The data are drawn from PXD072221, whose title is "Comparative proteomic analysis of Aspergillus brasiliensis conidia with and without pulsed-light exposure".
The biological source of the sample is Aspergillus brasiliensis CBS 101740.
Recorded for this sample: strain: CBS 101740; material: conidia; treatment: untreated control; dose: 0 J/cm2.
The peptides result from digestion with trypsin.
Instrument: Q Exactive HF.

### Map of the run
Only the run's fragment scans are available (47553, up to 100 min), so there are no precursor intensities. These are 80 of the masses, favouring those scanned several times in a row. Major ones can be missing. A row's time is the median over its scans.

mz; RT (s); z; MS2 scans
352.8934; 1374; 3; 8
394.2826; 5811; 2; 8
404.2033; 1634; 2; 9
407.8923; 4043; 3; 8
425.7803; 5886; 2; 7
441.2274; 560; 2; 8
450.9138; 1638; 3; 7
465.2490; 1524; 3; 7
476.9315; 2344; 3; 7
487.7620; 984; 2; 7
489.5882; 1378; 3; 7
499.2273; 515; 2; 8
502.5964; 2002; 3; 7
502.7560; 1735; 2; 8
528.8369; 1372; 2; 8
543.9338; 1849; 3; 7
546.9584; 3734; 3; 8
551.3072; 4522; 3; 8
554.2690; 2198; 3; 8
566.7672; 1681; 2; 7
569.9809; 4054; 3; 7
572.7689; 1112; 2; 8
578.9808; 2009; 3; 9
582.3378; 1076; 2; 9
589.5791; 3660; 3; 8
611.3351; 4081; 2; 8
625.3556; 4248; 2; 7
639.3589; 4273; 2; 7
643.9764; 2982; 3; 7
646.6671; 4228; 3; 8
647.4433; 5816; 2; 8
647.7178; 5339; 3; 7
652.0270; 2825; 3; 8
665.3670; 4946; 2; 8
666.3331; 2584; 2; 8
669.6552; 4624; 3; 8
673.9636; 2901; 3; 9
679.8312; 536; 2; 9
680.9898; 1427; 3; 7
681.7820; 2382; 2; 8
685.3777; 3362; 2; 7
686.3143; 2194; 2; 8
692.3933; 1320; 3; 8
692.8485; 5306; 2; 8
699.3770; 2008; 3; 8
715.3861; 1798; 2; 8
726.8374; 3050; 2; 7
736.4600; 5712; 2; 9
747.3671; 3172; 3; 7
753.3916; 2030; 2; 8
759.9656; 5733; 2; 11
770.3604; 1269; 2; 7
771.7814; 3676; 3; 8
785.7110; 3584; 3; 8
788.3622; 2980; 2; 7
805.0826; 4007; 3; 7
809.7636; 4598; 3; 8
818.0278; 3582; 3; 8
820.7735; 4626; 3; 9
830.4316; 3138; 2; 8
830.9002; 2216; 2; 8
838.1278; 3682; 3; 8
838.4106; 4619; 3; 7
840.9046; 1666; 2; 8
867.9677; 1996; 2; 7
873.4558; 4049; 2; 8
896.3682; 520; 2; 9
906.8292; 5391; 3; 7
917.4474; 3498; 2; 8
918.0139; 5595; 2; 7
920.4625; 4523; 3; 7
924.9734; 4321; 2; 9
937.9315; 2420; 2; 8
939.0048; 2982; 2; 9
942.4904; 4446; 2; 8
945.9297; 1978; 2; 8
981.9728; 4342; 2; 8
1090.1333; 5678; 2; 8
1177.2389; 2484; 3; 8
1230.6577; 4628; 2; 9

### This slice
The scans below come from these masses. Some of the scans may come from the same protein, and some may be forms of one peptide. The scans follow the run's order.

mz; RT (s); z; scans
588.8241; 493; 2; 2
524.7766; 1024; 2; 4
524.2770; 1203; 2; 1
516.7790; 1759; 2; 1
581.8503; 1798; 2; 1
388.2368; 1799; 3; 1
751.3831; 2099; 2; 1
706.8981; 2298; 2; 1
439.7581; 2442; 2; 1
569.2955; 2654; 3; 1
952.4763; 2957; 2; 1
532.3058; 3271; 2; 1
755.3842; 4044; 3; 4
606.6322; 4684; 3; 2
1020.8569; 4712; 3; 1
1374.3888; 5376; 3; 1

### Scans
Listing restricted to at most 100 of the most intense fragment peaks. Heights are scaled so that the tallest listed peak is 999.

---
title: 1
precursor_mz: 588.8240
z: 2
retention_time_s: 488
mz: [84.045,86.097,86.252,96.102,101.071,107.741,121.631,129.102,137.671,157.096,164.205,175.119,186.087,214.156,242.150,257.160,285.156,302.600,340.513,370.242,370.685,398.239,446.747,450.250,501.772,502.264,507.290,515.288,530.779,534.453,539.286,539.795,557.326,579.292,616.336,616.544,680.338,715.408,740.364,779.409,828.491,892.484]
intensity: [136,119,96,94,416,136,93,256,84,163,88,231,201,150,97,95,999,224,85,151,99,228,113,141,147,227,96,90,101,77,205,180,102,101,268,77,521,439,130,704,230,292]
Rank 1: VGQIVTEM(+15.99)RK (99%)
Marked peaks:
| m/z | ion |
|---|---|
| 84.045 | imm. E-H2O |
| 86.097 | imm. L/I |
| 101.071 | imm. Q |
| 129.102 | a2 |
| 157.096 | b2 |
| 186.087 | GQ internal |
| 214.156 | QI-CO internal |
| 242.150 | QI internal |
| 257.160 | a3 |
| 285.156 | b3 |
| 370.242 | a4 |
| 398.239 | b4 |
| 446.747 | y7^2 |
| 450.250 | y3 |
| 501.772 | y8-H2O^2 |
| 502.264 | y8-NH3^2 |
| 507.290 | y9-CH4SO^2 |
| 530.779 | y9-NH3^2 |
| 539.286 | y9^2 |
| 579.292 | y4 |
| 616.336 | y5-CH4SO |
| 680.338 | y5 |
| 715.408 | y6-CH4SO |
| 779.409 | y6 |
| 828.491 | y7-CH4SO |
| 892.484 | y7 |

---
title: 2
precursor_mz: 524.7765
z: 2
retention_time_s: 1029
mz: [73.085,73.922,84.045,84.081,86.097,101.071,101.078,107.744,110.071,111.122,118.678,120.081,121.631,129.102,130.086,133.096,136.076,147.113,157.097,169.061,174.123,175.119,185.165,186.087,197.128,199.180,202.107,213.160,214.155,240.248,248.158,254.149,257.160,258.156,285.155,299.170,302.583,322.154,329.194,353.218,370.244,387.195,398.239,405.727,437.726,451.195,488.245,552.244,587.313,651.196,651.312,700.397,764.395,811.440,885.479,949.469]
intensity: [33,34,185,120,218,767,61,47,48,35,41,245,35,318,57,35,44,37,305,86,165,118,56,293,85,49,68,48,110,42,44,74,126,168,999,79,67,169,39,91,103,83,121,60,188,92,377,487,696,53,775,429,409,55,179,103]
Relative to scan 1, the neutral mass is about 128.09 Da lighter. The peaks in common include that scan's b2, b3 and b4. Shifted by that mass: scan 1's y3 to 322.154 (y2 here), y4 to 451.195 (y3 here), y5 to 552.244 (y4 here), y6 to 651.312 (y5 here), y7 to 764.395 (y6 here).
Rank 1: VGQIVTEM(+15.99)R (99%)
Marked peaks:
| m/z | ion |
|---|---|
| 84.045 | imm. E-H2O |
| 86.097 | imm. L/I |
| 101.071 | imm. Q |
| 129.102 | a2 |
| 157.097 | b2 |
| 175.119 | y1 |
| 185.165 | IV-CO internal |
| 186.087 | GQ internal |
| 213.160 | IV internal |
| 257.160 | a3 |
| 258.156 | y2-CH4SO |
| 285.155 | b3 |
| 299.170 | GQI internal |
| 322.154 | y2 |
| 370.244 | a4 |
| 387.195 | y3-CH4SO |
| 398.239 | b4 |
| 437.726 | y7-H2O^2 |
| 451.195 | y3 |
| 488.245 | y4-CH4SO |
| 552.244 | y4 |
| 587.313 | y5-CH4SO |
| 651.312 | y5 |
| 700.397 | y6-CH4SO |
| 764.395 | y6 |
| 885.479 | y8-CH4SO |
| 949.469 | y8 |

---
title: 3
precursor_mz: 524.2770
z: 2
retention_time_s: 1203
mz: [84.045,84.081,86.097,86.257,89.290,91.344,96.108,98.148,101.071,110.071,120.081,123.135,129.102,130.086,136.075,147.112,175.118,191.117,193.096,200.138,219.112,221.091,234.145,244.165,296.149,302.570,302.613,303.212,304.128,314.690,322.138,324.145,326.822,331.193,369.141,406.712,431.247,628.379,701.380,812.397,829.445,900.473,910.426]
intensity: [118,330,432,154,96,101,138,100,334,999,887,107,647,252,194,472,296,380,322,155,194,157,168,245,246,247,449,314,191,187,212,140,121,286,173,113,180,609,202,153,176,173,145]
Rank 1: FAQEQISPK (99%)
Marked peaks:
| m/z | ion |
|---|---|
| 84.045 | imm. E-H2O |
| 84.081 | imm. K-NH3 |
| 86.097 | imm. L/I |
| 101.071 | imm. Q |
| 120.081 | imm. F |
| 129.102 | y1-H2O |
| 130.086 | y1-NH3 |
| 147.112 | y1 |
| 191.117 | a2 |
| 219.112 | b2 |
| 244.165 | y2 |
| 331.193 | y3 |
| 406.712 | y7-NH3^2 |
| 701.380 | y6 |
| 829.445 | y7 |
| 900.473 | y8 |

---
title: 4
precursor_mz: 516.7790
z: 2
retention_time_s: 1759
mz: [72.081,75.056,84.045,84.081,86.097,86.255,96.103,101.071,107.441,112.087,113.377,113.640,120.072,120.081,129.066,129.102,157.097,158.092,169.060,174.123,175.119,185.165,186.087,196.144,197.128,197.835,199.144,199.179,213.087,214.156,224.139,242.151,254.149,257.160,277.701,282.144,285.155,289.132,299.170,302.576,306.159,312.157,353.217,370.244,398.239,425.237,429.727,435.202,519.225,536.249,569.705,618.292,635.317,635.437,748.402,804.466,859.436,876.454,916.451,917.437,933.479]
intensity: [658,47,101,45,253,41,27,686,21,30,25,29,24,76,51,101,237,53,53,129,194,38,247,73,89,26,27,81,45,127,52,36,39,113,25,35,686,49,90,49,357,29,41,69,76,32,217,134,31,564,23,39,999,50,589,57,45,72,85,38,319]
Against scan 2, the neutral mass is about 16.00 Da lighter. Recurring here: that scan's b2, b3, b4 and y1. Moved by the same mass: that scan's y2 to 306.159, y3 to 435.202, y4 to 536.249, y5 to 635.317, y6 to 748.402.
Rank 1: VGQIVTEMR (99%)
Marked peaks:
| m/z | ion |
|---|---|
| 72.081 | imm. V |
| 84.045 | imm. E-H2O |
| 86.097 | imm. L/I |
| 101.071 | imm. Q |
| 112.087 | imm. R-NH3 |
| 129.102 | a2 |
| 157.097 | b2 |
| 158.092 | y1-NH3 |
| 175.119 | y1 |
| 186.087 | GQ internal |
| 214.156 | QI-CO internal |
| 242.151 | QI internal |
| 257.160 | a3 |
| 285.155 | b3 |
| 289.132 | y2-NH3 |
| 299.170 | GQI internal |
| 306.159 | y2 |
| 370.244 | a4 |
| 398.239 | b4 |
| 429.727 | y7-H2O^2 |
| 435.202 | y3 |
| 519.225 | y4-NH3 |
| 536.249 | y4 |
| 618.292 | y5-NH3 |
| 635.317 | y5 |
| 748.402 | y6 |
| 859.436 | y7-NH3 |
| 876.454 | y7 |
| 916.451 | y8-NH3 |
| 933.479 | y8 |

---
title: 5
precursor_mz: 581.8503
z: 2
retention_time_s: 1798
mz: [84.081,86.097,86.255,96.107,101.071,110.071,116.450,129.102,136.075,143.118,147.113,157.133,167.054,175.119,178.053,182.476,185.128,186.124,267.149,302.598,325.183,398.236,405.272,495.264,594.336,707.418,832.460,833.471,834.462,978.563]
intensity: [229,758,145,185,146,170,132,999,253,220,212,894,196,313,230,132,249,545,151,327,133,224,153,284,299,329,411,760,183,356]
Rank 1: AIGTLLVHGGPK (90%)
Marked peaks:
| m/z | ion |
|---|---|
| 84.081 | imm. K-NH3 |
| 86.097 | imm. L/I |
| 110.071 | imm. H |
| 129.102 | y1-H2O |
| 147.113 | y1 |
| 157.133 | a2 |
| 185.128 | b2 |
| 325.183 | b4-H2O |
| 495.264 | y5 |
| 594.336 | y6 |
| 707.418 | y7 |
| 978.563 | y10 |

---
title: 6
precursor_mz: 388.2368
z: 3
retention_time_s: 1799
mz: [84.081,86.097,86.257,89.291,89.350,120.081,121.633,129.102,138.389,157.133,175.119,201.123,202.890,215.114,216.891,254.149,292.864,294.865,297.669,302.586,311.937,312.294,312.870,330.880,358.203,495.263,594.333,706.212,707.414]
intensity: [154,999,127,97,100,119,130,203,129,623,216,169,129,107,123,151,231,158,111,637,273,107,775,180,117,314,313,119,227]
Same neutral mass as scan 5, at another charge and at about the same time. The peaks in common include that scan's y5, y6 and y7.
Rank 1: AIGTLLVHGGPK (90%)
Marked peaks:
| m/z | ion |
|---|---|
| 84.081 | imm. K-NH3 |
| 86.097 | imm. L/I |
| 129.102 | y1-H2O |
| 157.133 | a2 |
| 297.669 | y6^2 |
| 358.203 | y4 |
| 495.263 | y5 |
| 594.333 | y6 |
| 707.414 | y7 |

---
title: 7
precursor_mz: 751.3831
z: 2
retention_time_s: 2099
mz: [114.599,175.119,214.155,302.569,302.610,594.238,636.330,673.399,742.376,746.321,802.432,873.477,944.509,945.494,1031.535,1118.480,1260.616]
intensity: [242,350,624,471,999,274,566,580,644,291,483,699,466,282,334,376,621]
Rank 1: QIDNSAAEGSGALIR (99%)
Marked peaks:
| m/z | ion |
|---|---|
| 175.119 | y1 |
| 214.155 | a2 |
| 673.399 | y7 |
| 742.376 | p-H2O^2 |
| 802.432 | y8 |
| 873.477 | y9 |
| 944.509 | y10 |
| 1031.535 | y11 |
| 1260.616 | y13 |

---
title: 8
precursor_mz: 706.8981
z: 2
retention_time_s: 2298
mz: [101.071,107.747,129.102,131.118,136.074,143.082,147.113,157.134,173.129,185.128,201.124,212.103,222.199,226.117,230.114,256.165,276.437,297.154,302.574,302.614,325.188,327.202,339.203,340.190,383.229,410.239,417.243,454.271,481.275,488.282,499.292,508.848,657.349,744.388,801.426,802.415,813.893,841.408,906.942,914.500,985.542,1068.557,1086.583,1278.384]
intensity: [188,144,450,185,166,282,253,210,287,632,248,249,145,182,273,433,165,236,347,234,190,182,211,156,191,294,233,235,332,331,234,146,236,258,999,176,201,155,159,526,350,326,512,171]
Rank 1: LAAATALGNAAAGNVK (99%)
Marked peaks:
| m/z | ion |
|---|---|
| 129.102 | y1-H2O |
| 143.082 | AA internal |
| 147.113 | y1 |
| 157.134 | a2 |
| 185.128 | b2 |
| 256.165 | b3 |
| 327.202 | b4 |
| 410.239 | b5-H2O |
| 417.243 | y4 |
| 481.275 | b6-H2O |
| 488.282 | y5 |
| 499.292 | b6 |
| 744.388 | y8 |
| 801.426 | y9 |
| 914.500 | y10 |
| 985.542 | y11 |
| 1086.583 | y12 |

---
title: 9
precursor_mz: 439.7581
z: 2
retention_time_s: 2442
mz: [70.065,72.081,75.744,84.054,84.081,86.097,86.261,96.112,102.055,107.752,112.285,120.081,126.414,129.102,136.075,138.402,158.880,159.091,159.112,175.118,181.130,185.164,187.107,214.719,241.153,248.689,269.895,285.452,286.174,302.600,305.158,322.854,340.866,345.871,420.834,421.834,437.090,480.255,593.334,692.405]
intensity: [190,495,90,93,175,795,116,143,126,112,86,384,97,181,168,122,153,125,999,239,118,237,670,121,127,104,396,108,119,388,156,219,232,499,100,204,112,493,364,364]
Rank 1: SVVISAFR (98%)
Marked peaks:
| m/z | ion |
|---|---|
| 72.081 | imm. V |
| 86.097 | imm. L/I |
| 120.081 | imm. F |
| 159.112 | a2 |
| 175.118 | y1 |
| 187.107 | b2 |
| 286.174 | b3 |
| 305.158 | y2-NH3 |
| 480.255 | y4 |
| 593.334 | y5 |
| 692.405 | y6 |

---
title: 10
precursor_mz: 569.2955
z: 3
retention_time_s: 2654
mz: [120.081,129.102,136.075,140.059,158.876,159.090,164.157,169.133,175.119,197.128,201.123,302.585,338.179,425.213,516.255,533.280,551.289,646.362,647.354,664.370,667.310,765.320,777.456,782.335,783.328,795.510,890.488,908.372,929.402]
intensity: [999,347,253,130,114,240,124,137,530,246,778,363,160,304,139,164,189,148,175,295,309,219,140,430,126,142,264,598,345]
Rank 1: QLHTAILFDNQSYR (99%)
Marked peaks:
| m/z | ion |
|---|---|
| 120.081 | imm. F |
| 136.075 | imm. Y |
| 175.119 | y1 |
| 338.179 | y2 |
| 425.213 | y3 |
| 533.280 | b5-H2O |
| 551.289 | b5 |
| 646.362 | b6-H2O |
| 664.370 | b6 |
| 667.310 | y5 |
| 777.456 | b7 |
| 782.335 | y6 |
| 929.402 | y7 |

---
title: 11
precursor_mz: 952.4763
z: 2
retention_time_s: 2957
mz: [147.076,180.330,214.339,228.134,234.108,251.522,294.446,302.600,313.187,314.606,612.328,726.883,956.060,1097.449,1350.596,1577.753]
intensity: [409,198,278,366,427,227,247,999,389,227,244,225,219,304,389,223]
Rank 1: GLGVGDLVEKNEAQASTSQ at M+1 (60%)
Marked peaks:
| m/z | ion |
|---|---|
| 147.076 | y1 |
| 228.134 | b3 |
| 234.108 | y2 |
| 612.328 | b7 |

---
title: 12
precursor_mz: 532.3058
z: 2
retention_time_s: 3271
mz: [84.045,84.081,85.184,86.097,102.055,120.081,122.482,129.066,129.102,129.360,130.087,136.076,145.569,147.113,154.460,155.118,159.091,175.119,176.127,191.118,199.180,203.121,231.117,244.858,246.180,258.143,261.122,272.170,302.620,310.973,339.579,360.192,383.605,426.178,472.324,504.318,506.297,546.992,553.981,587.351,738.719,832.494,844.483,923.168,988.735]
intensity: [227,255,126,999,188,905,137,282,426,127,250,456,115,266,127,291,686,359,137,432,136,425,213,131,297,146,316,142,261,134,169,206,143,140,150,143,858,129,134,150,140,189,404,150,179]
Rank 1: no confident match

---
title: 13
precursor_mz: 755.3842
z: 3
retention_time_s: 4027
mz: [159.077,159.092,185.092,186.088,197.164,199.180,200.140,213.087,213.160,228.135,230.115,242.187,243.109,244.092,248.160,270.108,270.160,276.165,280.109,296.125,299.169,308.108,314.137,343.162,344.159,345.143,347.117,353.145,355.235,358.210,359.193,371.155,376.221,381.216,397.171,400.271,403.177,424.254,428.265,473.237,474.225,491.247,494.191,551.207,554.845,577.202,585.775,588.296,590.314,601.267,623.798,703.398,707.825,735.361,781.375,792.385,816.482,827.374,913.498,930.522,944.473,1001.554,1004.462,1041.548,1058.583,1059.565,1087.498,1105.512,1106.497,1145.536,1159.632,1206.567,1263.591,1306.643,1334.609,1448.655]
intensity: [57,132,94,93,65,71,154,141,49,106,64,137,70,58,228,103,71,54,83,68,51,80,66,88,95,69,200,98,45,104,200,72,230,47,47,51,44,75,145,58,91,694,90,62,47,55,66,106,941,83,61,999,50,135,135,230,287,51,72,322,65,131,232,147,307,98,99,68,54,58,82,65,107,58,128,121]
Rank 1: KIWC(+57.02)FGPDTTGANLLVDQTK (99%)
Marked peaks:
| m/z | ion |
|---|---|
| 159.077 | TG internal |
| 159.092 | imm. W |
| 185.092 | PD-CO internal |
| 186.088 | AN internal |
| 200.140 | NL-CO internal |
| 213.087 | PD internal |
| 213.160 | LV internal |
| 228.135 | NL internal |
| 230.115 | QT internal |
| 242.187 | b2 |
| 243.109 | GAN internal |
| 244.092 | DQ internal |
| 248.160 | y2 |
| 270.108 | GPD internal |
| 280.109 | C(+57.02)F-CO internal |
| 296.125 | PDT-H2O internal |
| 299.169 | ANL internal |
| 308.108 | C(+57.02)F internal |
| 314.137 | PDT internal |
| 343.162 | VDQ internal |
| 344.159 | TGAN internal |
| 345.143 | DQT internal |
| 347.117 | WC(+57.02) internal |
| 358.210 | y3-H2O |
| 359.193 | y3-NH3 |
| 371.155 | GPDT internal |
| 376.221 | y3 |
| 400.271 | a3 |
| 428.265 | b3 |
| 473.237 | y4-H2O |
| 474.225 | y4-NH3 |
| 491.247 | y4 |
| 551.207 | WC(+57.02)FG internal |
| 588.296 | b4 |
| 590.314 | y5 |
| 703.398 | y6 |
| 735.361 | b5 |
| 781.375 | b14^2 |
| 792.385 | b6 |
| 816.482 | y7 |
| 913.498 | y8-NH3 |
| 930.522 | y8 |
| 1001.554 | y9 |
| 1004.462 | b8 |
| 1041.548 | y10-NH3 |
| 1058.583 | y10 |
| 1087.498 | b9-H2O |
| 1105.512 | b9 |
| 1159.632 | y11 |
| 1206.567 | b10 |
| 1263.591 | b11 |
| 1334.609 | b12 |
| 1448.655 | b13 |

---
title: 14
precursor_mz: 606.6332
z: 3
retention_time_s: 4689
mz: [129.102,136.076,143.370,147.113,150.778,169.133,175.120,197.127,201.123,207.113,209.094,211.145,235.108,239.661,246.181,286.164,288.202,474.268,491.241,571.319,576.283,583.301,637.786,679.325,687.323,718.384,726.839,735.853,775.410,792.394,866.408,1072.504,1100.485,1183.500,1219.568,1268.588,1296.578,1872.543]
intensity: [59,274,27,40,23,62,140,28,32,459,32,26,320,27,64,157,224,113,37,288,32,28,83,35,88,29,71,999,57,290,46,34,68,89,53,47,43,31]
Rank 1: AYLPVNESFGFPGELR and a sodium ion in place of a proton (+21.982 Da), position not fixed by the fragments (90%)
Marked peaks:
| m/z | ion |
|---|---|
| 136.076 | imm. Y |
| 169.133 | PV-CO internal |
| 175.120 | y1 |
| 197.127 | PV internal |
| 207.113 | a2 |
| 211.145 | LP internal |
| 235.108 | b2 |
| 286.164 | y5^2 |
| 288.202 | y2 |
| 474.268 | y4 |
| 571.319 | y5 |
| 637.786 | y11^2 |
| 687.323 | y12^2 |
| 718.384 | y6 |
| 726.839 | y13-H2O^2 |
| 735.853 | y13^2 |
| 775.410 | y7 |
| 792.394 | y14^2 |
| 1072.504 | a10 |
| 1100.485 | b10 |

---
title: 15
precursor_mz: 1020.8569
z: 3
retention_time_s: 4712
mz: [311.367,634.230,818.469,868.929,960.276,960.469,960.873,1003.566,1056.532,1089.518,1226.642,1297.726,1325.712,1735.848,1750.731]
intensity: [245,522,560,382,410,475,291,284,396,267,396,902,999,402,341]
Rank 1: RPAEVFLNELGVPYEEDVANPNYVVVK (60%)
Marked peaks:
| m/z | ion |
|---|---|
| 634.230 | PYEED internal |
| 818.469 | y7 |
| 1003.566 | y9 |
| 1056.532 | b9 |
| 1226.642 | b11 |
| 1325.712 | b12 |
| 1735.848 | y15 |

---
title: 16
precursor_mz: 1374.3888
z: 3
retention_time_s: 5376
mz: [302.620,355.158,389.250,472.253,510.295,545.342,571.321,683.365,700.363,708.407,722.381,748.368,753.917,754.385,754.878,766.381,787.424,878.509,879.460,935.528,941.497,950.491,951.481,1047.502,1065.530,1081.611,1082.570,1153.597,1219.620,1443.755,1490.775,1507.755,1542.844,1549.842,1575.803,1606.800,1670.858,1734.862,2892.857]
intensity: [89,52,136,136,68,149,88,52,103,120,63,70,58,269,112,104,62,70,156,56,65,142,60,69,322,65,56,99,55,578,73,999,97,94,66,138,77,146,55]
Rank 1: VLYAATM(+15.99)LADPGILEPIFNVEIQVPEQAM(+15.99)GGIYGVLTR (90%)
Marked peaks:
| m/z | ion |
|---|---|
| 355.158 | PEQ internal |
| 389.250 | y3 |
| 472.253 | PIFN internal |
| 510.295 | PGILE internal |
| 545.342 | y5 |
| 571.321 | PIFNV internal |
| 700.363 | PIFNVE internal |
| 708.407 | y6 |
| 722.381 | y14-CH4SO^2 |
| 748.368 | b7-H2O |
| 754.385 | y14^2 |
| 766.381 | b7 |
| 878.509 | y8 |
| 879.460 | b8 |
| 935.528 | y9 |
| 950.491 | b9 |
| 1047.502 | b10-H2O |
| 1065.530 | b10 |
| 1082.570 | y10 |
| 1153.597 | y11 |
| 1219.620 | b12 |
| 1443.755 | y14-CH4SO |
| 1507.755 | y14 |
| 1606.800 | y15 |
| 1734.862 | y16 |

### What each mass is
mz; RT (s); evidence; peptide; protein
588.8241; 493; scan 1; VGQIVTEM(+15.99)RK; Elongation factor 2 (A0A1L9UWY7)
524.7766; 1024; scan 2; VGQIVTEM(+15.99)R; Elongation factor 2 (A0A1L9UWY7)
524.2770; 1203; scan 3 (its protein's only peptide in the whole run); FAQEQISPK; Short/branched chain specific acyl-CoA dehydrogenase, mitochondrial (A0A1L9URY6) (rests on one peptide)
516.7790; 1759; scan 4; VGQIVTEMR; Elongation factor 2 (A0A1L9UWY7)
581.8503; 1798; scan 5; AIGTLLVHGGPK; TATA-binding protein interacting (TIP20) domain-containing protein (A0A1L9V0S9)
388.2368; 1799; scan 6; AIGTLLVHGGPK; TATA-binding protein interacting (TIP20) domain-containing protein (A0A1L9V0S9)
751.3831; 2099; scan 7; QIDNSAAEGSGALIR; Uncharacterized protein (A0A1L9ULG0)
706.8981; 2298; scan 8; LAAATALGNAAAGNVK; TATA-binding protein interacting (TIP20) domain-containing protein (A0A1L9V0S9)
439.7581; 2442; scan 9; SVVISAFR; TATA-binding protein interacting (TIP20) domain-containing protein (A0A1L9V0S9)
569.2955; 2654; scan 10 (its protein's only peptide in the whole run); QLHTAILFDNQSYR; FAD/NAD(P)-binding domain-containing protein (A0A1L9UEP9) (rests on one peptide)
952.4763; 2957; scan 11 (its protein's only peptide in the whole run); GLGVGDLVEKNEAQASTSQ at M+1 (uncertain); N-acetyltransferase domain-containing protein (A0A1L9UR74), if the peptide is right (rests on one peptide)
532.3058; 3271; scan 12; unlabelled; -
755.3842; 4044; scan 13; KIWC(+57.02)FGPDTTGANLLVDQTK; Elongation factor 2 (A0A1L9UWY7)
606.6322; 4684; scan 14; AYLPVNESFGFPGELR plus a sodium ion in place of a proton (+21.982 Da), site not determined; Elongation factor 2 (A0A1L9UWY7)
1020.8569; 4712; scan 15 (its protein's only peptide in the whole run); RPAEVFLNELGVPYEEDVANPNYVVVK (uncertain); Thiamine thiazole synthase (A0A1L9V0Z5), if the peptide is right (rests on one peptide)
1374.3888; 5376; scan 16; VLYAATM(+15.99)LADPGILEPIFNVEIQVPEQAM(+15.99)GGIYGVLTR; Elongation factor 2 (A0A1L9UWY7)

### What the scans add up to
- Scans 1, 2, 4, 13, 14 and 16: 5 peptides of Elongation factor 2 (ASPBRDRAFT_400991, A0A1L9UWY7). These scans cover residues 621-640, 701-738, 759-774 and 805-814 of its 832 residues.
- Scans 5, 6, 8 and 9: 3 peptides of TATA-binding protein interacting (TIP20) domain-containing protein (ASPBRDRAFT_111874, A0A1L9V0S9). These scans cover residues 617-628, 687-702 and 796-803 of its 1035 residues.